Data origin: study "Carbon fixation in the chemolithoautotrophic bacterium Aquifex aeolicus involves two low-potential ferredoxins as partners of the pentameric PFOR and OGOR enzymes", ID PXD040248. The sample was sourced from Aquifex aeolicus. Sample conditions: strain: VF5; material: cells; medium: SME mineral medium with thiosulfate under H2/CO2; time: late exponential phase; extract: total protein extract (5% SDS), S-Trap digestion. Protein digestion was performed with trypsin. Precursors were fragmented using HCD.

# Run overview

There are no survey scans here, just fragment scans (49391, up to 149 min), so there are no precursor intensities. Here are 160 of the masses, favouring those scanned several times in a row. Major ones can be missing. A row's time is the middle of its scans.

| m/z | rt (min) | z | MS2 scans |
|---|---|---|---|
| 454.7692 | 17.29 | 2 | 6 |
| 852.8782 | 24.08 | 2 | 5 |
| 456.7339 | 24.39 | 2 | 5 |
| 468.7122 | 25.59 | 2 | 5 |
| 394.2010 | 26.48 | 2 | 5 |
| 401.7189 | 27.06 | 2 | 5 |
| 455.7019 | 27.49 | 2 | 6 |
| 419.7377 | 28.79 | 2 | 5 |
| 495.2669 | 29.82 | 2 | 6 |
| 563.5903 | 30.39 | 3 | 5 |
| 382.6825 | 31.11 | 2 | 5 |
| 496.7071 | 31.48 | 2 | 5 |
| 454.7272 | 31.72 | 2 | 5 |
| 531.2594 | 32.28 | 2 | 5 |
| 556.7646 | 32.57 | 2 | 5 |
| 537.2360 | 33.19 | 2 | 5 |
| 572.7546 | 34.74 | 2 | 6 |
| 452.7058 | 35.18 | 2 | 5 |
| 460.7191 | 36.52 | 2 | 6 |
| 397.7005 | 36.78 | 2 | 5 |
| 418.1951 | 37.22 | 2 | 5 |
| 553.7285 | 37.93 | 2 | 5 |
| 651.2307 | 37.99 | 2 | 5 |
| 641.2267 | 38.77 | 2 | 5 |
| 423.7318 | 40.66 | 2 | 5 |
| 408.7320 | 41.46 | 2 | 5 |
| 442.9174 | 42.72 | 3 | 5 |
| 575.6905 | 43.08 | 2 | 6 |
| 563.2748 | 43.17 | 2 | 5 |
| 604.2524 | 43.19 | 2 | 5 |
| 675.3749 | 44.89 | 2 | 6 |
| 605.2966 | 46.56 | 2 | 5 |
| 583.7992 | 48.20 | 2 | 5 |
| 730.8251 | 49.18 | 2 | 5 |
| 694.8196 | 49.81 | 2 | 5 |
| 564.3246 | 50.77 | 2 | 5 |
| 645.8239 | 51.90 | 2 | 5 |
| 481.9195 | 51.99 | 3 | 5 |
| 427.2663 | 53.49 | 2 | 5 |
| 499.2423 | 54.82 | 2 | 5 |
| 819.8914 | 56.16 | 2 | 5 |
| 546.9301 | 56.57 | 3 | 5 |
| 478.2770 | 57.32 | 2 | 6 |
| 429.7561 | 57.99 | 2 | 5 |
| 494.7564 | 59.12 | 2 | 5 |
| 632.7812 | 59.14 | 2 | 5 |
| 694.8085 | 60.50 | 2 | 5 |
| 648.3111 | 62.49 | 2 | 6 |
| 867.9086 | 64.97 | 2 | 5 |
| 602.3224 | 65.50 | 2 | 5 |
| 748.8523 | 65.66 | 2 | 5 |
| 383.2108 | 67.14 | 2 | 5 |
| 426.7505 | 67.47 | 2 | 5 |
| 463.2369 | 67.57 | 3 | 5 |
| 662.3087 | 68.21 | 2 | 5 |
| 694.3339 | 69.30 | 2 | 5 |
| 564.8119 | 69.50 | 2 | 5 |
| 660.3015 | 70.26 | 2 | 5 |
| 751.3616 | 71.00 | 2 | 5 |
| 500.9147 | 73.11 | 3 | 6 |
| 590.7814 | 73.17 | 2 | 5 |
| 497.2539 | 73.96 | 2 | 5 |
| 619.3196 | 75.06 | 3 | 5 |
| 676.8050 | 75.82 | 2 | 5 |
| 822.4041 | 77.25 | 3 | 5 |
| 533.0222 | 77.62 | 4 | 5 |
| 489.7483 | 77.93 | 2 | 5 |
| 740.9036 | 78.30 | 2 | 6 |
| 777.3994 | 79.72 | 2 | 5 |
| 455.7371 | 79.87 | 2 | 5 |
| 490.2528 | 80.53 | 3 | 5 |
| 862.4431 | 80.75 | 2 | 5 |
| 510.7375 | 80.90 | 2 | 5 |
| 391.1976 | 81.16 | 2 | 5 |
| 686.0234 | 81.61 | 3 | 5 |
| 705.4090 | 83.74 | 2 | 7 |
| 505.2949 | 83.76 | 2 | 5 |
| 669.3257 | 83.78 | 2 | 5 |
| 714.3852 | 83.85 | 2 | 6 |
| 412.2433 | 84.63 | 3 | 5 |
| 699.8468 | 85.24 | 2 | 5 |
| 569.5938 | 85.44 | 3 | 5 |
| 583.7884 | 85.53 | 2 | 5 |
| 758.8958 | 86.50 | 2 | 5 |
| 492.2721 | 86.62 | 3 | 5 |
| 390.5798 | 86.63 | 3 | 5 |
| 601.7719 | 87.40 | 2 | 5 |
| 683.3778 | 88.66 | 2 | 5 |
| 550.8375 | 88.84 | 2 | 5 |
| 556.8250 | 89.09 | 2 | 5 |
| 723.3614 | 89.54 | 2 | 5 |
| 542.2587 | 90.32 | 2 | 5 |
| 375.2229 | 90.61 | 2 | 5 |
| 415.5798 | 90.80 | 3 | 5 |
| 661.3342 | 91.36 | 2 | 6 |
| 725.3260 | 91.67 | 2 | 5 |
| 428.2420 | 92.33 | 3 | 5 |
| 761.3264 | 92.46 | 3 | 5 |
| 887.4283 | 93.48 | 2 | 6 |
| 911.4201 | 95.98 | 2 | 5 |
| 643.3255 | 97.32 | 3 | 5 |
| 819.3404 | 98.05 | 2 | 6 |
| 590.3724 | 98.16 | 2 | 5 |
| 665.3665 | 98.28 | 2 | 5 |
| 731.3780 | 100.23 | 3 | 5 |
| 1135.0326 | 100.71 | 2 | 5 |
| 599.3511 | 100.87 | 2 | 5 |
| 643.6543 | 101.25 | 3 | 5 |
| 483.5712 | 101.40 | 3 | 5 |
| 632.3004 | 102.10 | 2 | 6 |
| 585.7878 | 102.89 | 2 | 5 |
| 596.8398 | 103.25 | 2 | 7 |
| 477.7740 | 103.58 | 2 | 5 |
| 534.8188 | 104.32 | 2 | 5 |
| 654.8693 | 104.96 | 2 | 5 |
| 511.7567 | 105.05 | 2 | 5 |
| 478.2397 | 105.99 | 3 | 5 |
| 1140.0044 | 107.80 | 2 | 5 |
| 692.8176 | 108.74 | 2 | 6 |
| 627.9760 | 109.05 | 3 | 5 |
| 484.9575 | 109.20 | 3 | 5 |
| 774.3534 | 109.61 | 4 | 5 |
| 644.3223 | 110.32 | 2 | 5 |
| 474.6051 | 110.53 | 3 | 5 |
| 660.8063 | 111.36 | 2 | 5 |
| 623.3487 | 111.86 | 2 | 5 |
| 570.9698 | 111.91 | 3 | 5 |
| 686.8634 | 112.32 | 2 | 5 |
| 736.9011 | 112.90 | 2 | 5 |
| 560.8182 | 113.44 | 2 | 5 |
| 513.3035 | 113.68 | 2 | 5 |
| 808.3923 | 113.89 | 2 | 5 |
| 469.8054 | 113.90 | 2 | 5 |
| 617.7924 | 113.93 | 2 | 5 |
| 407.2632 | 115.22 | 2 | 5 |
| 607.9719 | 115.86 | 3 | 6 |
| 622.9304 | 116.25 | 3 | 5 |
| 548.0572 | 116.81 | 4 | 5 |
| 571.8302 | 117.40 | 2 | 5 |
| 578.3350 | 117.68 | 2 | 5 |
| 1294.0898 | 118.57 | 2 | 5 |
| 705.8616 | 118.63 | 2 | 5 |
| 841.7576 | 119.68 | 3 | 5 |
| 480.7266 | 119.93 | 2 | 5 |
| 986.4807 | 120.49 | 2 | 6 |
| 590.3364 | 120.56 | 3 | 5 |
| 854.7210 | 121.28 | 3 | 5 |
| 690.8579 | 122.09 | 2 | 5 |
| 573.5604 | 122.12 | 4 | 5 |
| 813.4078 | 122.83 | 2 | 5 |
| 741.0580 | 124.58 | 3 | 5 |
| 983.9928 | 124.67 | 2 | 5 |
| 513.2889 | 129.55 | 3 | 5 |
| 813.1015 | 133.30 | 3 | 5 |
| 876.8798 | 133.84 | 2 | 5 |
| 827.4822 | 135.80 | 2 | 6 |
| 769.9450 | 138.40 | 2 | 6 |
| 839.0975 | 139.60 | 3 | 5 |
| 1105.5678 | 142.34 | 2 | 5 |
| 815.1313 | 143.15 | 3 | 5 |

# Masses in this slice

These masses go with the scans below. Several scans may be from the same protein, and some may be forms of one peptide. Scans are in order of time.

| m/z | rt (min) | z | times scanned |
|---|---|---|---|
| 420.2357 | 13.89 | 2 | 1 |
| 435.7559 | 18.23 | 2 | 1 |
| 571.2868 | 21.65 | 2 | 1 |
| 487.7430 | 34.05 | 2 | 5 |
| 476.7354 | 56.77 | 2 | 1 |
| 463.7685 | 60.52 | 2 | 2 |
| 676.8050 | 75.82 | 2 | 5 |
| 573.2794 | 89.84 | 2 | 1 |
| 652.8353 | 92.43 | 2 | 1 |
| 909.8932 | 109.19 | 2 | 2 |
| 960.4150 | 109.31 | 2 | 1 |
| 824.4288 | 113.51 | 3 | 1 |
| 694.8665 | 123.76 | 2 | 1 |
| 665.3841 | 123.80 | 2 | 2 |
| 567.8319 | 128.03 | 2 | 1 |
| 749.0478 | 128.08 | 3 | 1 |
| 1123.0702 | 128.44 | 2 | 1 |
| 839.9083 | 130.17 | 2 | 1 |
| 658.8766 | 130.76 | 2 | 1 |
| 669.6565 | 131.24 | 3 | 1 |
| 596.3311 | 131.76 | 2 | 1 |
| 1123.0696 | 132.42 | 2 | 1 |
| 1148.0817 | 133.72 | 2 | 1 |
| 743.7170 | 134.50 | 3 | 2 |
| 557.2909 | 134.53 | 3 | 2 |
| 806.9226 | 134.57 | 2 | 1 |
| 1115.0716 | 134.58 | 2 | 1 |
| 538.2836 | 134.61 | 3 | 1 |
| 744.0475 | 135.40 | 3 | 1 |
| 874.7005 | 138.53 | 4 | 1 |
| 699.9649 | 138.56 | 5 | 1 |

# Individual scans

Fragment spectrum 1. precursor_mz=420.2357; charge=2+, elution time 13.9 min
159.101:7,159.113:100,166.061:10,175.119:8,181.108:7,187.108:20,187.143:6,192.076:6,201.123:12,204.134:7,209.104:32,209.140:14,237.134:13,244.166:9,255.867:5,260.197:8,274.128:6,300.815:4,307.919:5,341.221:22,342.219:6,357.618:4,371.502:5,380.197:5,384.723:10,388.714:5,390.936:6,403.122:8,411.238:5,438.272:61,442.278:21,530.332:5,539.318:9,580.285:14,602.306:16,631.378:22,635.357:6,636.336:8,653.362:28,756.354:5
Peak annotations:
| m/z | ion |
|---|---|
| 244.166 | y2 |
| 341.221 | y3 |
| 438.272 | y4 |
| 539.318 | y5 |
| 653.362 | y6 |
| 187.108 | b2 |
| 635.357 | y6-H2O |
| 636.336 | y6-NH3 |
| 159.113 | a2 |
Top candidate: SVNTPPPK
Estimated probability: 0.99
Also possible: none
From: Cytochrome c (cyc, O66458)

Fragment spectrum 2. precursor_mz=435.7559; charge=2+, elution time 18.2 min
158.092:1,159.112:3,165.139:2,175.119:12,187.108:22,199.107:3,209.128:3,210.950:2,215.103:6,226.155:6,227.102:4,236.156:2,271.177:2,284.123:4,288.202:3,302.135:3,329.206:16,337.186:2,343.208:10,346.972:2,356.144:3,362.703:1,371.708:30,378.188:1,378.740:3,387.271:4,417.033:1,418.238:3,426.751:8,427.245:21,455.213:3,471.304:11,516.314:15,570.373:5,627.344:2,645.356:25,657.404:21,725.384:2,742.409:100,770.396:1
Peak annotations:
| m/z | ion |
|---|---|
| 175.119 | y1 |
| 387.271 | y3 |
| 516.314 | y4 |
| 645.356 | y5 |
| 742.409 | y6 |
| 371.708 | y6^2 |
| 226.155 | b2 |
| 158.092 | y1-NH3 |
| 627.344 | y5-H2O |
| 725.384 | y6-NH3 |
| 362.703 | y6-H2O^2 |
| 209.128 | b2-NH3 |
| 337.186 | b3-H2O |
| 426.751 | prec-H2O^2 |
| 427.245 | prec-NH3^2 |
| 199.107 | internal-PE-CO |
| 227.102 | internal-PE |
| 356.144 | internal-PEE |
Top candidate: KPEEIVR
Estimated probability: 0.95
Also possible: none
From: Ribosomal RNA small subunit methyltransferase G (rsmG, O67522)
Likely interfering peptide: DVSVKPAR (2+, m/z 436.25): b2 215.103, b3 302.135, y3 343.208, y4 471.304, y5 570.373, y6 657.404

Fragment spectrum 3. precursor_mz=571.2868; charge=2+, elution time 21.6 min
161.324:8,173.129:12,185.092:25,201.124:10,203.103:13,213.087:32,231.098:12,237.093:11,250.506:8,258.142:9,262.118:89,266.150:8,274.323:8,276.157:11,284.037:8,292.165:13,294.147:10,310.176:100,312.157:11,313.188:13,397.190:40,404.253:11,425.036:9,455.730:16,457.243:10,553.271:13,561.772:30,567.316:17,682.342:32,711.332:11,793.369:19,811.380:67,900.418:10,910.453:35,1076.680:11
Peak annotations: no assignments
Top candidate: none found
Seems to contain ions of: ETVEDYKEK (2+, m/z 570.77): b2 231.098, y2 276.157, y3 404.253, y4 567.316, y5 682.342, y6 811.380, y7 910.453

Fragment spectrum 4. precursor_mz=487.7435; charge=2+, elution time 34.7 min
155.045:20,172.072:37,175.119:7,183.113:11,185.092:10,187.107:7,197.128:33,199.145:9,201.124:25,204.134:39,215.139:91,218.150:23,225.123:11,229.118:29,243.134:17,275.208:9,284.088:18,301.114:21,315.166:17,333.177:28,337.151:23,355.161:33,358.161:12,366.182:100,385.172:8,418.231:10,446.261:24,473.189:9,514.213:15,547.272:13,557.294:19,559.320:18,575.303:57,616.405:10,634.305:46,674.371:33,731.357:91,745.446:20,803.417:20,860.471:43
Peak annotations: no assignments
Top candidate: no peptide assigned

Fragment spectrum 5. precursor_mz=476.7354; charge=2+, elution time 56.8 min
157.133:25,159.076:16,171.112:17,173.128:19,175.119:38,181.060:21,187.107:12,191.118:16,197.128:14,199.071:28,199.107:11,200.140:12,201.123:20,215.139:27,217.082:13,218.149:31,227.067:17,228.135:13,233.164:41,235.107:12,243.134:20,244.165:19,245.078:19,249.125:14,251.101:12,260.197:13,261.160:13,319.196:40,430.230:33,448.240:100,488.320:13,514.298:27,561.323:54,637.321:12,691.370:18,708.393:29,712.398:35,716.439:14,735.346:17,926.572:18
Peak annotations:
| m/z | ion |
|---|---|
| 218.149 | y2 |
| 319.196 | y3 |
| 448.240 | y4 |
| 561.323 | y5 |
| 708.393 | y6 |
| 245.078 | b2 |
| 200.140 | y2-H2O |
| 201.123 | y2-NH3 |
| 430.230 | y4-H2O |
| 691.370 | y6-NH3 |
| 227.067 | b2-H2O |
| 217.082 | a2 |
| 215.139 | internal-IE-CO |
| 233.164 | internal-FI-CO |
| 243.134 | internal-IE |
| 261.160 | internal-FI |
Top candidate: EDFIETAK
Estimated probability: 0.99
Also possible: none
From: Radical SAM core domain-containing protein (aq_632, O66879)

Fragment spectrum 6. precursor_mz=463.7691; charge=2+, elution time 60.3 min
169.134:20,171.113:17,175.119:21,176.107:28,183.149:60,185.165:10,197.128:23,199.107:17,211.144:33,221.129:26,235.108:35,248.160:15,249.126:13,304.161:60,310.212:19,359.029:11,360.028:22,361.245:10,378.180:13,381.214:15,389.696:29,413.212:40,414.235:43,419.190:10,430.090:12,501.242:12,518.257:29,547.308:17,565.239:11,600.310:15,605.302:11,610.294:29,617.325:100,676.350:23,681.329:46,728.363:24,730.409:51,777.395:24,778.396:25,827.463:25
Peak annotations: no assignments
Top candidate: not identified

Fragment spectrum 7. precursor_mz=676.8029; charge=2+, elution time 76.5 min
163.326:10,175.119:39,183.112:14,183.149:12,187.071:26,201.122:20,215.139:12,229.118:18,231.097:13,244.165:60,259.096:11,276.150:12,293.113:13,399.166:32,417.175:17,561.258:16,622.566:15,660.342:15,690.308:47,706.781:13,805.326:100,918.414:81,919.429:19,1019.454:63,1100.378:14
Peak annotations:
| m/z | ion |
|---|---|
| 175.119 | y1 |
| 561.258 | y4 |
| 690.308 | y5 |
| 805.326 | y6 |
| 918.414 | y7 |
| 1019.454 | y8 |
| 187.071 | b2 |
| 417.175 | b4-H2O |
| 201.122 | internal-LD-CO |
| 215.139 | internal-TL |
| 229.118 | internal-LD |
Top candidate: EGFTLDEEQER
Estimated probability: 0.99
Also possible: none
From: Ribosomal RNA small subunit methyltransferase G (rsmG, O67522)

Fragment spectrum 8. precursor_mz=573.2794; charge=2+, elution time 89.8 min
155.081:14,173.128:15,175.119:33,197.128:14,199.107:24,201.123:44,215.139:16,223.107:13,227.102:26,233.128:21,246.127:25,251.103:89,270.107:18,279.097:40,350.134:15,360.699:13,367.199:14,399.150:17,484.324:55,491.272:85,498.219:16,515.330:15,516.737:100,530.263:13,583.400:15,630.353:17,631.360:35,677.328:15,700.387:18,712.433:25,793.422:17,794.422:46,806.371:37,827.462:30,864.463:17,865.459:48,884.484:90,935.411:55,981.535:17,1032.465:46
Peak annotations:
| m/z | ion |
|---|---|
| 367.199 | y3 |
| 530.263 | y4 |
| 677.328 | y5 |
| 806.371 | y6 |
| 935.411 | y7 |
| 1032.465 | y8 |
| 516.737 | y8^2 |
Top candidate: IPEEFYGYK
Estimated probability: 0.99
Also possible: none
From: Transcriptional regulator (FurR family) (furR1, O67261)

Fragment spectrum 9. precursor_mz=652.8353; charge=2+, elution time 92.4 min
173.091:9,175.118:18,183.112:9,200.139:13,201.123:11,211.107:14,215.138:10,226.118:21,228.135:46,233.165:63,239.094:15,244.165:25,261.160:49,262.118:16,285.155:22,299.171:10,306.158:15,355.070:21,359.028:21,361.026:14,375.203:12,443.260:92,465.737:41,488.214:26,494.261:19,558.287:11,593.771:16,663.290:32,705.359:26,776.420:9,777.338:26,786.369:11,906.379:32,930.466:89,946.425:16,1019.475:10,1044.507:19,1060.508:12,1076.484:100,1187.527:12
Peak annotations:
| m/z | ion |
|---|---|
| 443.260 | y4 |
| 558.287 | y5 |
| 705.359 | y6 |
| 930.466 | y8 |
| 465.737 | y8^2 |
| 1044.507 | y9 |
| 261.160 | b2 |
| 375.203 | b3 |
| 200.139 | y2-H2O |
| 201.123 | y2-NH3 |
| 233.165 | a2 |
| 226.118 | internal-PQ |
| 262.118 | internal-FN |
| 488.214 | internal-PQFD |
Top candidate: LFNPQFDPQAK
Estimated probability: 0.99
Also possible: none
From: Cytochrome c (cyc, O66458)

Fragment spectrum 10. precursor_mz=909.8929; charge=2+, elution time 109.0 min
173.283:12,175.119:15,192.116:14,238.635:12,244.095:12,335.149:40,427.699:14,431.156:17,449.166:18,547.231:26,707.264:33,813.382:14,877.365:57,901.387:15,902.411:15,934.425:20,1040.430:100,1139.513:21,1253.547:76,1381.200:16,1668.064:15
Peak annotations:
| m/z | ion |
|---|---|
| 175.119 | y1 |
| 335.149 | y2 |
| 547.231 | y4 |
| 707.264 | y5 |
| 877.365 | y7 |
| 1040.430 | y8 |
| 1139.513 | y9 |
| 1253.547 | y10 |
| 449.166 | b4-H2O |
| 901.387 | prec-NH3^2 |
Top candidate: ESYSVNVYGIC(+57.02)PDC(+57.02)R
Estimated probability: 0.99
Also possible: none
From: Transcriptional regulator (FurR family) (furR1, O67261)

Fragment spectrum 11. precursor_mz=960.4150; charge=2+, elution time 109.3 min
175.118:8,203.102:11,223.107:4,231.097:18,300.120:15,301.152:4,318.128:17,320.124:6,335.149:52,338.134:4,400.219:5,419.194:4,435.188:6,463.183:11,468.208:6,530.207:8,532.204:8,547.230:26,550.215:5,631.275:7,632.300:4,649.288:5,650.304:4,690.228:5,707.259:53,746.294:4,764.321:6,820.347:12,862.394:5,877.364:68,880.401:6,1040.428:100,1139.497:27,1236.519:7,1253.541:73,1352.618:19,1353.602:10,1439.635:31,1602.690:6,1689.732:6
Relative to scan 10, this peptide measures about 101.04 Da heavier. Shared peaks include that scan's y1, y2, y4, y5, y7, y8, y9 and y10.
Peak annotations:
| m/z | ion |
|---|---|
| 175.118 | y1 |
| 335.149 | y2 |
| 547.230 | y4 |
| 707.259 | y5 |
| 820.347 | y6 |
| 877.364 | y7 |
| 1040.428 | y8 |
| 1139.497 | y9 |
| 1253.541 | y10 |
| 1352.618 | y11 |
| 1439.635 | y12 |
| 1602.690 | y13 |
| 1689.732 | y14 |
| 231.097 | b2 |
| 318.128 | b3 |
| 880.401 | b8 |
| 530.207 | y4-NH3 |
| 690.228 | y5-NH3 |
| 1236.519 | y10-NH3 |
| 300.120 | b3-H2O |
| 463.183 | b4-H2O |
| 550.215 | b5-H2O |
| 649.288 | b6-H2O |
| 862.394 | b8-H2O |
| 203.102 | a2 |
| 301.152 | internal-SVN |
| 320.124 | internal-SYS-H2O |
| 338.134 | internal-SYS |
| 400.219 | internal-SVNV |
Top candidate: TESYSVNVYGIC(+57.02)PDC(+57.02)R
Estimated probability: 0.99
Also possible: none
From: Transcriptional regulator (FurR family) (furR1, O67261)

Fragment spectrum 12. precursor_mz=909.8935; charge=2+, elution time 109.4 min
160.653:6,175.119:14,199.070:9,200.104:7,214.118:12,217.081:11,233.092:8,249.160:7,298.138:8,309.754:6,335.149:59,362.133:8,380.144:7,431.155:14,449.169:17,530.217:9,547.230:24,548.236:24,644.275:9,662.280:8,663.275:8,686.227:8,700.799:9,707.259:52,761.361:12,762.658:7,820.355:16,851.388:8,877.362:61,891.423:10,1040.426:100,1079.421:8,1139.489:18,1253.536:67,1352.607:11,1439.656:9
The same precursor as scan 10 and at about the same time. Recurring here: scan 10's y1, y2, y4, y5, y7, y8, y9 and y10.
Peak annotations:
| m/z | ion |
|---|---|
| 175.119 | y1 |
| 335.149 | y2 |
| 547.230 | y4 |
| 707.259 | y5 |
| 877.362 | y7 |
| 1040.426 | y8 |
| 1139.489 | y9 |
| 1253.536 | y10 |
| 1352.607 | y11 |
| 217.081 | b2 |
| 380.144 | b3 |
| 199.070 | b2-H2O |
| 362.133 | b3-H2O |
| 449.169 | b4-H2O |
| 548.236 | b5-H2O |
| 662.280 | b6-H2O |
| 214.118 | internal-VN |
Top candidate: ESYSVNVYGIC(+57.02)PDC(+57.02)R
Estimated probability: 0.99
Also possible: none
From: Transcriptional regulator (FurR family) (furR1, O67261)

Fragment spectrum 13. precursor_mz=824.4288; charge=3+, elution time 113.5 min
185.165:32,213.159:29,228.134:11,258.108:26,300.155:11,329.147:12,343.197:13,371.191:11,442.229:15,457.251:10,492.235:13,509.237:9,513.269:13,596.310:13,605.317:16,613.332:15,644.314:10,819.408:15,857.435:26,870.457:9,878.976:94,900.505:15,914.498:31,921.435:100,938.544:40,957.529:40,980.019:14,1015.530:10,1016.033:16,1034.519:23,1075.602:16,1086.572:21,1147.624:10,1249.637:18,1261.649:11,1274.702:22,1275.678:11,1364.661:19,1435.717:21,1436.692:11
Peak annotations:
| m/z | ion |
|---|---|
| 457.251 | y4 |
| 938.544 | y9 |
| 1075.602 | y10 |
| 1274.702 | y13 |
| 878.976 | y18^2 |
| 914.498 | y19^2 |
| 980.019 | y20^2 |
| 1015.530 | y21^2 |
| 258.108 | b3 |
| 371.191 | b4 |
| 442.229 | b5 |
| 513.269 | b6 |
| 644.314 | b7 |
| 870.457 | y18-NH3^2 |
| 343.197 | a4 |
| 300.155 | internal-ADI |
| 1016.033 | y21^2+i |
Top candidate: AADIAAMAPGTNIGAAHPVLATPQGR
Estimated probability: 0.90
Also possible: none
From: Nodulation competitiveness protein NfeD (nfeD, O67682)

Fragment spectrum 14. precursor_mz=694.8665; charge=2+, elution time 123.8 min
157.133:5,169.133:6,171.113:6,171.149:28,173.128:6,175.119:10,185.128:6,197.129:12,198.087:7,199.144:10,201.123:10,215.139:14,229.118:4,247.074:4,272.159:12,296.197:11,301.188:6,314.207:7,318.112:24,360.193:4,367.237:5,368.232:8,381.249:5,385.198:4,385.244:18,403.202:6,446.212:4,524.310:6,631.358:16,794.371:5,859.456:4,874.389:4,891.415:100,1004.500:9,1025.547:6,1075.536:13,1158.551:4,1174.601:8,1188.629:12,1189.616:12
Peak annotations:
| m/z | ion |
|---|---|
| 175.119 | y1 |
| 891.415 | y7 |
| 446.212 | y7^2 |
| 1004.500 | y8 |
| 1075.536 | y9 |
| 1174.601 | y10 |
| 215.139 | b2 |
| 314.207 | b3 |
| 385.244 | b4 |
| 874.389 | y7-NH3 |
| 197.129 | b2-H2O |
| 296.197 | b3-H2O |
| 367.237 | b4-H2O |
| 157.133 | internal-AL-CO |
| 171.113 | internal-VA |
| 173.128 | internal-TV-CO |
| 185.128 | internal-AL |
| 201.123 | internal-TV |
| 272.159 | internal-TVA |
| 381.249 | internal-VALP |
Top candidate: ITVALPFTC(+57.02)PNR
Estimated probability: 0.90
Also possible: none
From: Radical SAM core domain-containing protein (aq_632, O66879)

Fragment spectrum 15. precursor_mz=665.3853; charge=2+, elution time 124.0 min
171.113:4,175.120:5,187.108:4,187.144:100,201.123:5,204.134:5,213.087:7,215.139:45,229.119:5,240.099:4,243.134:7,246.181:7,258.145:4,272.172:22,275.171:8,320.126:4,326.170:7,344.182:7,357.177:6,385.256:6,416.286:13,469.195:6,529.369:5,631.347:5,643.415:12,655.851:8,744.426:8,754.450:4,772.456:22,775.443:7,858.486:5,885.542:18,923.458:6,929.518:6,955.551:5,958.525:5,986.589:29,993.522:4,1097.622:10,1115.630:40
Peak annotations:
| m/z | ion |
|---|---|
| 246.181 | y2 |
| 416.286 | y4 |
| 529.369 | y5 |
| 643.415 | y6 |
| 772.456 | y7 |
| 885.542 | y8 |
| 986.589 | y9 |
| 1115.630 | y10 |
| 215.139 | b2 |
| 344.182 | b3 |
| 754.450 | y7-H2O |
| 1097.622 | y10-H2O |
| 326.170 | b3-H2O |
| 187.144 | a2 |
| 171.113 | internal-IG |
| 243.134 | internal-LE |
| 357.177 | internal-LEN |
Top candidate: TLETLENIGLVK
Estimated probability: 0.99
Also possible: none
From: Transcriptional regulator (FurR family) (furR1, O67261)

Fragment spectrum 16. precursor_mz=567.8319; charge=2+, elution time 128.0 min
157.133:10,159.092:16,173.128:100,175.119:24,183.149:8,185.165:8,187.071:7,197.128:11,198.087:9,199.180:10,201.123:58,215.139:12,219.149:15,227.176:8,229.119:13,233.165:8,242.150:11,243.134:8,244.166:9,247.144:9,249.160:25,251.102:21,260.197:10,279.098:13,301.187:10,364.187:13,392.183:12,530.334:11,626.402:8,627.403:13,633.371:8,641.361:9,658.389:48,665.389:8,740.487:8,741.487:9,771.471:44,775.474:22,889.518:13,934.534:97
Peak annotations:
| m/z | ion |
|---|---|
| 175.119 | y1 |
| 530.334 | y4 |
| 658.389 | y5 |
| 771.471 | y6 |
| 934.534 | y7 |
| 201.123 | b2 |
| 364.187 | b3 |
| 641.361 | y5-NH3 |
| 173.128 | a2 |
| 199.180 | internal-LL-CO |
| 215.139 | internal-EL-CO |
| 227.176 | internal-LL |
| 242.150 | internal-LQ |
| 243.134 | internal-EL |
Top candidate: SIYLQELLR
Estimated probability: 0.98
Also possible: none
From: Ribosomal RNA small subunit methyltransferase G (rsmG, O67522)

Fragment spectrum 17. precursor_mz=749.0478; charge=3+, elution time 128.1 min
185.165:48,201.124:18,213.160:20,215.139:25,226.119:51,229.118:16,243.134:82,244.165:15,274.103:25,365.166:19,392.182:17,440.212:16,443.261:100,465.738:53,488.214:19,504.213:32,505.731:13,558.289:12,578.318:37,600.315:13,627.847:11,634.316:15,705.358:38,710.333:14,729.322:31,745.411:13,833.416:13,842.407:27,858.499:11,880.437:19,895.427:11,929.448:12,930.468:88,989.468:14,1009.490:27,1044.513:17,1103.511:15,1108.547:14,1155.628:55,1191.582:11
Relative to scan 9, this peptide measures about 940.47 Da heavier. Recurring here: that scan's y4, y5, y6, y8, y8^2 and y9.
Peak annotations:
| m/z | ion |
|---|---|
| 443.261 | y4 |
| 558.289 | y5 |
| 705.358 | y6 |
| 833.416 | y7 |
| 930.468 | y8 |
| 465.738 | y8^2 |
| 1044.513 | y9 |
| 1191.582 | y10 |
| 213.160 | b2 |
| 201.124 | y2-NH3 |
| 185.165 | a2 |
| 226.119 | internal-PQ |
| 488.214 | internal-PQFD |
| 504.213 | internal-PGTTM(+15.99) |
| 600.315 | internal-PQLFN |
Top candidate: VLPGTTM(+15.99)PQLFNPQFDPQAK
Estimated probability: 0.90
Also possible: none
From: Cytochrome c (cyc, O66458)

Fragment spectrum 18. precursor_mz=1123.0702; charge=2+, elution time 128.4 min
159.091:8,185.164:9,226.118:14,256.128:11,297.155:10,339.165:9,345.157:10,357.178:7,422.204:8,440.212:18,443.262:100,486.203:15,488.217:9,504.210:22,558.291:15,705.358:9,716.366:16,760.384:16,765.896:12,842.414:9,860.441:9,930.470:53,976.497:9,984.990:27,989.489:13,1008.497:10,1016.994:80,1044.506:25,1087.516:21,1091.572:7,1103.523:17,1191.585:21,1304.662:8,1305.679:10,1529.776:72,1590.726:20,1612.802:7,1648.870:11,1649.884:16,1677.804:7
The same neutral mass as scan 17, at another charge and at about the same time. Shared peaks include that scan's y4, y5, y6, y8, y9 and y10.
Peak annotations:
| m/z | ion |
|---|---|
| 443.262 | y4 |
| 558.291 | y5 |
| 705.358 | y6 |
| 930.470 | y8 |
| 1044.506 | y9 |
| 1191.585 | y10 |
| 1304.662 | y11 |
| 1529.776 | y13 |
| 1016.994 | y18^2 |
| 716.366 | b7 |
| 984.990 | y18-CH4SO^2 |
| 185.164 | a2 |
| 226.118 | internal-PQ |
| 256.128 | internal-PGT |
| 297.155 | internal-PQA |
| 357.178 | internal-PGTT |
| 488.217 | internal-PQFD |
| 504.210 | internal-PGTTM(+15.99) |
Top candidate: VLPGTTM(+15.99)PQLFNPQFDPQAK
Estimated probability: 0.90
Also possible: none
From: Cytochrome c (cyc, O66458)

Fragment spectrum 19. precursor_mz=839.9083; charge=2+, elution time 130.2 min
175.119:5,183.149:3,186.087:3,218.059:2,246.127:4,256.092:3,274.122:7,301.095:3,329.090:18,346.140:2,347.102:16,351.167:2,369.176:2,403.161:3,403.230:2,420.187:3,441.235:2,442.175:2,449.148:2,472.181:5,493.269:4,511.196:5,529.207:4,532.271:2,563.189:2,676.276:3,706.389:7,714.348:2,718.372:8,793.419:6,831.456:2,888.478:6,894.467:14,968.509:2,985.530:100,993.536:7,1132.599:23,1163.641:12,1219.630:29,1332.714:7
Peak annotations:
| m/z | ion |
|---|---|
| 175.119 | y1 |
| 403.230 | y3 |
| 532.271 | y4 |
| 718.372 | y6 |
| 831.456 | y7 |
| 888.478 | y8 |
| 985.530 | y9 |
| 493.269 | y9^2 |
| 1132.599 | y10 |
| 1219.630 | y11 |
| 1332.714 | y12 |
| 347.102 | b3 |
| 968.509 | y9-NH3 |
| 329.090 | b3-H2O |
| 442.175 | b4-H2O |
| 529.207 | b5-H2O |
| 676.276 | b6-H2O |
| 218.059 | internal-GC(+57.02) |
Top candidate: EGC(+57.02)LSFPGLSVEVER
Estimated probability: 0.99
Also possible: none
From: Peptide deformylase (def, O66847)
Likely interfering peptide: IC(+57.02)PIETPEGQNIGLVTSPTVYAR (3+, m/z 839.10): b2 274.122, y6 706.389, b6 714.348, y7 793.419, y8 894.467, y9 993.536, y11 1163.641

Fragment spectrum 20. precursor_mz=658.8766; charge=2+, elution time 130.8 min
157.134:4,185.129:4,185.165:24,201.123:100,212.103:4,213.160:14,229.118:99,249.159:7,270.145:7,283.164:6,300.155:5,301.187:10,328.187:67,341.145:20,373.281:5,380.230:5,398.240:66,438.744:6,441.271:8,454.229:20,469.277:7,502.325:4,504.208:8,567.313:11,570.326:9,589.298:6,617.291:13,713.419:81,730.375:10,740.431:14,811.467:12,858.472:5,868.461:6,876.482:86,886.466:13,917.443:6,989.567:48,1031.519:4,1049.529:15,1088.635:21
Peak annotations:
| m/z | ion |
|---|---|
| 373.281 | y3 |
| 502.325 | y4 |
| 713.419 | y6 |
| 876.482 | y7 |
| 438.744 | y7^2 |
| 989.567 | y8 |
| 1088.635 | y9 |
| 229.118 | b2 |
| 328.187 | b3 |
| 441.271 | b4 |
| 858.472 | y7-H2O |
| 201.123 | a2 |
| 185.165 | internal-IV-CO |
| 212.103 | internal-PN |
| 213.160 | internal-IV |
| 341.145 | internal-PNE |
| 454.229 | internal-PNEI |
| 504.208 | internal-YPNE |
| 567.313 | internal-PNEIL |
Top candidate: DIVIYPNEILK
Estimated probability: 0.99
Also possible: none
From: Peptide deformylase (def, O66847)
Likely interfering peptide: EVDKPVFAYIAGITAPPGK (3+, m/z 658.36): y3 301.187, y4 398.240, y5 469.277, y6 570.326, y8 740.431, y9 811.467, b8 886.466, b9 1049.529

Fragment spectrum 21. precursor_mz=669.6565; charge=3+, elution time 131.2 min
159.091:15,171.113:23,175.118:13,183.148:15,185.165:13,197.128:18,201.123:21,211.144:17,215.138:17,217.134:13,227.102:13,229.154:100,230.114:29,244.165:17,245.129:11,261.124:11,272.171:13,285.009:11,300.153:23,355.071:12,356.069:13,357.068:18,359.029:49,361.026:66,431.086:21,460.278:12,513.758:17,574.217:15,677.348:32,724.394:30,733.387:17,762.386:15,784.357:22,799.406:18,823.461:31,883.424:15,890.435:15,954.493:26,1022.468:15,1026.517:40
Peak annotations:
| m/z | ion |
|---|---|
| 460.278 | y4 |
| 724.394 | y6 |
| 823.461 | y7 |
| 954.493 | y8 |
| 261.124 | b4^2 |
Top candidate: KNDYGFEQAMVTYLAEK
Estimated probability: 0.90
Also possible: none
From: Uncharacterized protein aq_aa32 (aq_aa32, O66422)

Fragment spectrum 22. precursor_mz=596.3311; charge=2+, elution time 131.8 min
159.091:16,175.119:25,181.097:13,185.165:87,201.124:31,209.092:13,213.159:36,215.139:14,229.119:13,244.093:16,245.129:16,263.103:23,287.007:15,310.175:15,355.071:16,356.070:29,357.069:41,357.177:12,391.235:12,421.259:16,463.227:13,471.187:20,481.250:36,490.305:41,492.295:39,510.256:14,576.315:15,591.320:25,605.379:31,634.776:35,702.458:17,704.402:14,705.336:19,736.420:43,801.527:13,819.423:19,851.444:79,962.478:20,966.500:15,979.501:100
Peak annotations:
| m/z | ion |
|---|---|
| 175.119 | y1 |
| 421.259 | y3 |
| 492.295 | y4 |
| 605.379 | y5 |
| 736.420 | y6 |
| 851.444 | y7 |
| 979.501 | y8 |
| 213.159 | b2 |
| 962.478 | y8-NH3 |
| 481.250 | y8-H2O^2 |
| 185.165 | a2 |
| 244.093 | internal-QD |
| 357.177 | internal-LQD |
Top candidate: VLQDMLAFVR
Estimated probability: 0.99
Also possible: none
From: Nodulation competitiveness protein NfeD (nfeD, O67682)

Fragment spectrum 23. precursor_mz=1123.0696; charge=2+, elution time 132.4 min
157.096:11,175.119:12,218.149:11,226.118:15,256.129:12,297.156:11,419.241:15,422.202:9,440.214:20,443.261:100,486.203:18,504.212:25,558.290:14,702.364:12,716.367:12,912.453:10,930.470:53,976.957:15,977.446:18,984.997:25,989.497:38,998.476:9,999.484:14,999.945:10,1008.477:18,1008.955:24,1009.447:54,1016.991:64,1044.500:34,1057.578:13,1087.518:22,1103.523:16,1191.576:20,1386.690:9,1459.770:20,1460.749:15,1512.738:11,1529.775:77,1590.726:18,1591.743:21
Same precursor as scan 18, but 4 min later. The peaks in common include that scan's b7, y4, y5, y8, y9, y10, y13 and y18^2.
Peak annotations:
| m/z | ion |
|---|---|
| 218.149 | y2 |
| 443.261 | y4 |
| 558.290 | y5 |
| 930.470 | y8 |
| 1044.500 | y9 |
| 1191.576 | y10 |
| 1529.775 | y13 |
| 1016.991 | y18^2 |
| 716.367 | b7 |
| 912.453 | y8-H2O |
| 1512.738 | y13-NH3 |
| 984.997 | y18-CH4SO^2 |
| 1008.477 | y18-NH3^2 |
| 226.118 | internal-PQ |
| 256.129 | internal-PGT |
| 297.156 | internal-PQA |
| 504.212 | internal-PGTTM(+15.99) |
Top candidate: VLPGTTM(+15.99)PQLFNPQFDPQAK
Estimated probability: 0.90
Also possible: none
From: Cytochrome c (cyc, O66458)

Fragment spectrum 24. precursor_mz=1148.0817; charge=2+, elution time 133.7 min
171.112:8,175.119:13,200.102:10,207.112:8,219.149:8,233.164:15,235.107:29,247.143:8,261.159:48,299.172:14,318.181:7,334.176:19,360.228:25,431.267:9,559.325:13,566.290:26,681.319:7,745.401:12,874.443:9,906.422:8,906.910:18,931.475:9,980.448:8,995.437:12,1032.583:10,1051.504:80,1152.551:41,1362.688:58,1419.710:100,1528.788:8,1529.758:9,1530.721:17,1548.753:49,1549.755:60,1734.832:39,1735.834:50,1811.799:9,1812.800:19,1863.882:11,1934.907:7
Peak annotations:
| m/z | ion |
|---|---|
| 175.119 | y1 |
| 566.290 | y4 |
| 681.319 | y5 |
| 1051.504 | y9 |
| 1152.551 | y10 |
| 1362.688 | y12 |
| 1419.710 | y13 |
| 1548.753 | y14 |
| 1734.832 | y15 |
| 261.159 | b2 |
| 360.228 | b3 |
| 431.267 | b4 |
| 559.325 | b5 |
| 745.401 | b6 |
| 874.443 | b7 |
| 233.164 | a2 |
| 171.112 | internal-VA |
| 200.102 | internal-AQ |
| 219.149 | internal-FV-CO |
| 247.143 | internal-FV |
| 299.172 | internal-VAQ |
| 318.181 | internal-FVA |
| 1549.755 | y14+i |
| 1735.834 | y15+i |
Top candidate: IFVAQWEGPITPTTADYVER as its M+2 isotope
Estimated probability: 0.99
Also possible: none
From: Nodulation competitiveness protein NfeD (nfeD, O67682)

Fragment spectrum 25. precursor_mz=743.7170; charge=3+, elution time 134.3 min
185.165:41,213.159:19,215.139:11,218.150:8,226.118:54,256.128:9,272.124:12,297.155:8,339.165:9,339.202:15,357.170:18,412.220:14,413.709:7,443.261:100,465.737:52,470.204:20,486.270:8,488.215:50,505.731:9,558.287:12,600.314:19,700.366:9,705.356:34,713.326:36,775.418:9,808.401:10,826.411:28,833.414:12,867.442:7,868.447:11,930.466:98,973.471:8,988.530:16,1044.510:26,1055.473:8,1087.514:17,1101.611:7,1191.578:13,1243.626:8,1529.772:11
Relative to scan 17, the neutral mass is about 15.99 Da lighter. The peaks in common include that scan's y4, y5, y6, y7, y8, y8^2, y9 and y10.
Peak annotations:
| m/z | ion |
|---|---|
| 218.150 | y2 |
| 443.261 | y4 |
| 558.287 | y5 |
| 705.356 | y6 |
| 833.414 | y7 |
| 930.466 | y8 |
| 465.737 | y8^2 |
| 1044.510 | y9 |
| 1191.578 | y10 |
| 1529.772 | y13 |
| 213.159 | b2 |
| 700.366 | b7 |
| 185.165 | a2 |
| 226.118 | internal-PQ |
| 256.128 | internal-PGT |
| 297.155 | internal-PQA |
| 339.202 | internal-PQL |
| 486.270 | internal-PQLF |
| 488.215 | internal-PQFD |
| 600.314 | internal-PQLFN |
| 713.326 | internal-PQFDPQ |
Top candidate: VLPGTTMPQLFNPQFDPQAK
Estimated probability: 0.99
Also possible: none
From: Cytochrome c (cyc, O66458)
Likely interfering peptide: VGDLLNVETDILGK (2+, m/z 743.41): b3 272.124, y7 775.418, y9 988.530, y10 1101.611

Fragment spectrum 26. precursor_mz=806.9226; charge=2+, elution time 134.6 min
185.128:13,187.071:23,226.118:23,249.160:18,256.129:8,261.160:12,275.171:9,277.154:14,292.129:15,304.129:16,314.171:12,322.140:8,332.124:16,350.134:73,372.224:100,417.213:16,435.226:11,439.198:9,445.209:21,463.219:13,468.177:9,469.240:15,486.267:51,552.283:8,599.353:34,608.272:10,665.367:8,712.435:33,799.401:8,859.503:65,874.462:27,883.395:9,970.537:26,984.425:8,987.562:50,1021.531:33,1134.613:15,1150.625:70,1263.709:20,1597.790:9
Peak annotations:
| m/z | ion |
|---|---|
| 275.171 | y2 |
| 372.224 | y3 |
| 486.267 | y4 |
| 599.353 | y5 |
| 712.435 | y6 |
| 859.503 | y7 |
| 987.562 | y8 |
| 1150.625 | y9 |
| 1263.709 | y10 |
| 187.071 | b2 |
| 350.134 | b3 |
| 463.219 | b4 |
| 469.240 | y4-NH3 |
| 970.537 | y8-NH3 |
| 332.124 | b3-H2O |
| 445.209 | b4-H2O |
| 608.272 | b5-H2O |
| 883.395 | b7-H2O |
| 322.140 | a3 |
| 435.226 | a4 |
| 226.118 | internal-PQ |
| 249.160 | internal-YL-CO |
| 261.160 | internal-FI |
| 277.154 | internal-YL |
| 292.129 | internal-YQ |
| 439.198 | internal-YQF |
| 552.283 | internal-LYQF |
Top candidate: EGYLYQFILNPQK
Estimated probability: 0.99
Also possible: none
From: Cytochrome c (cyc, O66458)

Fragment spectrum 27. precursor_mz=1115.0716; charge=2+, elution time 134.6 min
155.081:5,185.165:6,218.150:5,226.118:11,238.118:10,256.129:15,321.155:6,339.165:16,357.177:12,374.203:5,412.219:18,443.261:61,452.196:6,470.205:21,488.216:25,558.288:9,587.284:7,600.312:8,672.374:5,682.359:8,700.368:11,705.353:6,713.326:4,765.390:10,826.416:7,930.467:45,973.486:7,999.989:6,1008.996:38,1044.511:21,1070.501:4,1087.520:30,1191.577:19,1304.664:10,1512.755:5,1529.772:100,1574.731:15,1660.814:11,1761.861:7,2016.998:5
The same neutral mass as scan 25, in a different charge state and at about the same time. Recurring here: scan 25's y2, y4, y5, y6, y8, y9, y10 and y13.
Peak annotations:
| m/z | ion |
|---|---|
| 218.150 | y2 |
| 443.261 | y4 |
| 558.288 | y5 |
| 705.353 | y6 |
| 930.467 | y8 |
| 1044.511 | y9 |
| 1191.577 | y10 |
| 1304.664 | y11 |
| 1529.772 | y13 |
| 765.390 | y13^2 |
| 1660.814 | y14 |
| 1761.861 | y15 |
| 2016.998 | y18 |
| 1008.996 | y18^2 |
| 700.368 | b7 |
| 587.284 | y10-H2O^2 |
| 1512.755 | y13-NH3 |
| 999.989 | y18-H2O^2 |
| 682.359 | b7-H2O |
| 185.165 | a2 |
| 672.374 | a7 |
| 155.081 | internal-PG |
| 226.118 | internal-PQ |
| 238.118 | internal-PGT-H2O |
| 256.129 | internal-PGT |
| 357.177 | internal-PGTT |
| 488.216 | internal-PQFD |
| 600.312 | internal-PQLFN |
| 713.326 | internal-PQFDPQ |
Top candidate: VLPGTTMPQLFNPQFDPQAK
Estimated probability: 0.99
Also possible: none
From: Cytochrome c (cyc, O66458)

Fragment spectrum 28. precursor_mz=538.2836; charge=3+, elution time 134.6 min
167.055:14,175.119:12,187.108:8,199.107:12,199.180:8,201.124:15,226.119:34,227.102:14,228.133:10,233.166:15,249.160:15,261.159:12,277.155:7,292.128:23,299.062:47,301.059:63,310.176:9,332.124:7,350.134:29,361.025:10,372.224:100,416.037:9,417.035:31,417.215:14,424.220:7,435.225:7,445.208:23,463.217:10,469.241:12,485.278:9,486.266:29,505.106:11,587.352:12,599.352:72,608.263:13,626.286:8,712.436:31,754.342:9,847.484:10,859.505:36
Same neutral mass as scan 26, at another charge and at about the same time. Shared peaks include that scan's b3, b4, y3, y4, y5, y6 and y7.
Peak annotations:
| m/z | ion |
|---|---|
| 372.224 | y3 |
| 486.266 | y4 |
| 599.352 | y5 |
| 712.436 | y6 |
| 859.505 | y7 |
| 350.134 | b3 |
| 463.217 | b4 |
| 626.286 | b5 |
| 754.342 | b6 |
| 469.241 | y4-NH3 |
| 332.124 | b3-H2O |
| 445.208 | b4-H2O |
| 435.225 | a4 |
| 226.119 | internal-PQ |
| 228.133 | internal-LN |
| 233.166 | internal-FI-CO |
| 249.160 | internal-YL-CO |
| 261.159 | internal-FI |
| 277.155 | internal-YL |
| 292.128 | internal-YQ |
Top candidate: EGYLYQFILNPQK
Estimated probability: 0.99
Also possible: none
From: Cytochrome c (cyc, O66458)

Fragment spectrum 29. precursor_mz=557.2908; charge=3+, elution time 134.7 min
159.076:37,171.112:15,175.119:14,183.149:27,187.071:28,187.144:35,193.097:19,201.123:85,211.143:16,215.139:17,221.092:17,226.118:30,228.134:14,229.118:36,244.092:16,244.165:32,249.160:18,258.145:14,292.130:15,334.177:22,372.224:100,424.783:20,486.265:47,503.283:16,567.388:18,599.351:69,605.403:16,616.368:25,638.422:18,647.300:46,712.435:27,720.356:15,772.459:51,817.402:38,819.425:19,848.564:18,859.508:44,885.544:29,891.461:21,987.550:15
Against scan 26, this peptide measures about 57.02 Da heavier. Recurring here: scan 26's y3, y4, y5, y6, y7 and y8. Shifted by that mass: scan 26's b2 to 244.092 (b3 here).
Peak annotations:
| m/z | ion |
|---|---|
| 372.224 | y3 |
| 486.265 | y4 |
| 599.351 | y5 |
| 712.435 | y6 |
| 859.508 | y7 |
| 987.550 | y8 |
| 187.071 | b2 |
| 244.092 | b3 |
| 258.145 | y2-NH3 |
| 159.076 | a2 |
| 334.177 | internal-GYL |
Top candidate: GEGYLYQFILNPQK
Estimated probability: 0.99
Also possible: none
From: Cytochrome c (cyc, O66458)

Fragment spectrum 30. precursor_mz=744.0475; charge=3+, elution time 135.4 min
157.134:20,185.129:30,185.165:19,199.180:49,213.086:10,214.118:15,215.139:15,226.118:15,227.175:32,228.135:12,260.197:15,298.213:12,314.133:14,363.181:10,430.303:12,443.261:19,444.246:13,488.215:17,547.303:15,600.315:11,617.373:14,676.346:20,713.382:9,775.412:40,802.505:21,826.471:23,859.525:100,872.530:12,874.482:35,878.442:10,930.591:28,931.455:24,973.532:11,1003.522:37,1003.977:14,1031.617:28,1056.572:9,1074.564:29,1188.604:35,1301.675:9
Peak annotations: no assignments
Top candidate: unknown

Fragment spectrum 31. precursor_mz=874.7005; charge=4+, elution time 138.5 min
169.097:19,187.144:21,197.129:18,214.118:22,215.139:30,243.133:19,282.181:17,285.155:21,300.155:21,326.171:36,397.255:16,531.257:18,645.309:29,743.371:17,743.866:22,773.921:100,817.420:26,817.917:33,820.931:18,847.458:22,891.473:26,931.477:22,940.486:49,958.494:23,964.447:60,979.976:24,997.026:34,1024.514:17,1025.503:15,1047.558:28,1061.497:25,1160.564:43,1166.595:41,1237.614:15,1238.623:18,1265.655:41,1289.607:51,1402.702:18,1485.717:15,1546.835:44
Peak annotations:
| m/z | ion |
|---|---|
| 397.255 | y3 |
| 891.473 | y7 |
| 1166.595 | y9 |
| 1265.655 | y10 |
| 1546.835 | y13 |
| 773.921 | y13^2 |
| 847.458 | y14^2 |
| 940.486 | y16^2 |
| 997.026 | y17^2 |
| 1047.558 | y18^2 |
| 214.118 | b2 |
| 285.155 | b3 |
| 964.447 | b9 |
| 1061.497 | b10 |
| 531.257 | b10^2 |
| 1160.564 | b11 |
| 1289.607 | b12 |
| 645.309 | b12^2 |
| 1402.702 | b13 |
| 931.477 | y16-H2O^2 |
| 1485.717 | b14-H2O |
| 743.371 | b14-H2O^2 |
| 743.866 | b14-NH3^2 |
| 169.097 | internal-PA |
| 187.144 | internal-LT-CO |
| 197.129 | internal-PV |
| 215.139 | internal-LT |
| 243.133 | internal-EL |
| 282.181 | internal-PAI |
| 300.155 | internal-LEG |
| 326.171 | internal-EPV |
Top candidate: VNALNEHGEPVELTLEGFPAIVFQHELDHLK
Estimated probability: 0.99
Also possible: none
From: Peptide deformylase (def, O66847)

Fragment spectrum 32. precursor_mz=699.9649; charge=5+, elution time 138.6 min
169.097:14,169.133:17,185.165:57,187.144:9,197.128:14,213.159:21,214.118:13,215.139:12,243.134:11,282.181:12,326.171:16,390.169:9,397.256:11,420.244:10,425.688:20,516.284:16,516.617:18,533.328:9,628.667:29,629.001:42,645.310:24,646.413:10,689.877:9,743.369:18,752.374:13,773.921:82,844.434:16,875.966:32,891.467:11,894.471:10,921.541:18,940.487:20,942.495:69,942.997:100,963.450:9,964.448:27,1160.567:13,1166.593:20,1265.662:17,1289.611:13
The same neutral mass as scan 31, at another charge and at about the same time. Shared peaks include that scan's b12, b12^2, y3, y7, y9, y10, y13^2 and y16^2.
Peak annotations:
| m/z | ion |
|---|---|
| 397.256 | y3 |
| 891.467 | y7 |
| 1166.593 | y9 |
| 1265.662 | y10 |
| 689.877 | y11^2 |
| 773.921 | y13^2 |
| 516.284 | y13^3 |
| 875.966 | y15^2 |
| 940.487 | y16^2 |
| 214.118 | b2 |
| 964.448 | b9 |
| 1160.567 | b11 |
| 1289.611 | b12 |
| 645.310 | b12^2 |
| 752.374 | b14^2 |
| 743.369 | b14-H2O^2 |
| 282.181 | internal-PAI |
| 326.171 | internal-EPV |
| 516.617 | y13^3+i |
Top candidate: VNALNEHGEPVELTLEGFPAIVFQHELDHLK
Estimated probability: 0.90
Also possible: none
From: Peptide deformylase (def, O66847)
Likely interfering peptide: VIPVDSEHNALFQLLSSVK (3+, m/z 699.39): b2 213.159, y4 420.244, y5 533.328, y6 646.413, y8 921.541

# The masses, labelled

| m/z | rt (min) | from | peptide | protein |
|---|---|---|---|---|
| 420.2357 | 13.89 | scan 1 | SVNTPPPK | cyc |
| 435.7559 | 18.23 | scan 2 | KPEEIVR | rsmG |
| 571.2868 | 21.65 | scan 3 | unlabelled | - |
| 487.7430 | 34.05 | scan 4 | unlabelled | - |
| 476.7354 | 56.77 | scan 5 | EDFIETAK | Radical SAM core domain-containing protein (O66879) |
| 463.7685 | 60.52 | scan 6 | unlabelled | - |
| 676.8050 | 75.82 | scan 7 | EGFTLDEEQER | rsmG |
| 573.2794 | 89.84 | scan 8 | IPEEFYGYK | furR1 |
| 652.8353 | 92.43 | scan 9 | LFNPQFDPQAK | cyc |
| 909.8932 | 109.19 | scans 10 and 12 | ESYSVNVYGIC(+57.02)PDC(+57.02)R | furR1 |
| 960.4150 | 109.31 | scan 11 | TESYSVNVYGIC(+57.02)PDC(+57.02)R | furR1 |
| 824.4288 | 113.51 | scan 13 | AADIAAMAPGTNIGAAHPVLATPQGR | nfeD |
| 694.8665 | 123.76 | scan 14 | ITVALPFTC(+57.02)PNR | Radical SAM core domain-containing protein (O66879) |
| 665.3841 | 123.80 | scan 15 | TLETLENIGLVK | furR1 |
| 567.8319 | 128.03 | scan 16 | SIYLQELLR | rsmG |
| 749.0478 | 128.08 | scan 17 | VLPGTTM(+15.99)PQLFNPQFDPQAK | cyc |
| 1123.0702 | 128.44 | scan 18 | VLPGTTM(+15.99)PQLFNPQFDPQAK | cyc |
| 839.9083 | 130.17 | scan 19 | EGC(+57.02)LSFPGLSVEVER | def |
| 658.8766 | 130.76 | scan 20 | DIVIYPNEILK | def |
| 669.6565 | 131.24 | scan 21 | KNDYGFEQAMVTYLAEK | aq_aa32 |
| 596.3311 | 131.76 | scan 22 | VLQDMLAFVR | nfeD |
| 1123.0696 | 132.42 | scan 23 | VLPGTTM(+15.99)PQLFNPQFDPQAK | cyc |
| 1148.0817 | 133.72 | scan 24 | IFVAQWEGPITPTTADYVER as its M+2 isotope | nfeD |
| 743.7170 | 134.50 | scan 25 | VLPGTTMPQLFNPQFDPQAK | cyc |
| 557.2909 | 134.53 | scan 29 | GEGYLYQFILNPQK | cyc |
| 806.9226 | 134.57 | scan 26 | EGYLYQFILNPQK | cyc |
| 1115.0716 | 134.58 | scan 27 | VLPGTTMPQLFNPQFDPQAK | cyc |
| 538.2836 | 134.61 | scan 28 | EGYLYQFILNPQK | cyc |
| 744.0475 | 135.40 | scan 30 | unlabelled | - |
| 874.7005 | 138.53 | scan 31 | VNALNEHGEPVELTLEGFPAIVFQHELDHLK | def |
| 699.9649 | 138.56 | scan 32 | VNALNEHGEPVELTLEGFPAIVFQHELDHLK | def |

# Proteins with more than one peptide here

- Scans 1, 9, 17, 18, 23, 25, 26, 27, 28 and 29: 5 peptides of Cytochrome c (cyc, O66458). These scans cover residues 151-184 and 196-203 of its 240 residues.
- Scans 2, 7 and 16: 3 peptides of Ribosomal RNA small subunit methyltransferase G (rsmG, O67522). These scans cover residues 9-19, 22-30 and 42-48 of its 196 residues.
- Scans 5 and 14: 2 peptides of Radical SAM core domain-containing protein (aq_632, O66879). These scans cover residues 28-39 and 201-208 of its 317 residues.
- Scans 8, 10, 11, 12 and 15: 4 peptides of Transcriptional regulator (FurR family) (furR1, O67261). These scans cover residues 64-75 and 115-139 of its 144 residues.
- Scans 13, 22 and 24: 3 peptides of Nodulation competitiveness protein NfeD (nfeD, O67682). These scans cover residues 18-37, 99-124 and 138-147 of its 425 residues.
- Scans 19, 20, 31 and 32: 3 peptides of Peptide deformylase (def, O66847). These scans cover residues 4-14, 91-105 and 111-141 of its 169 residues.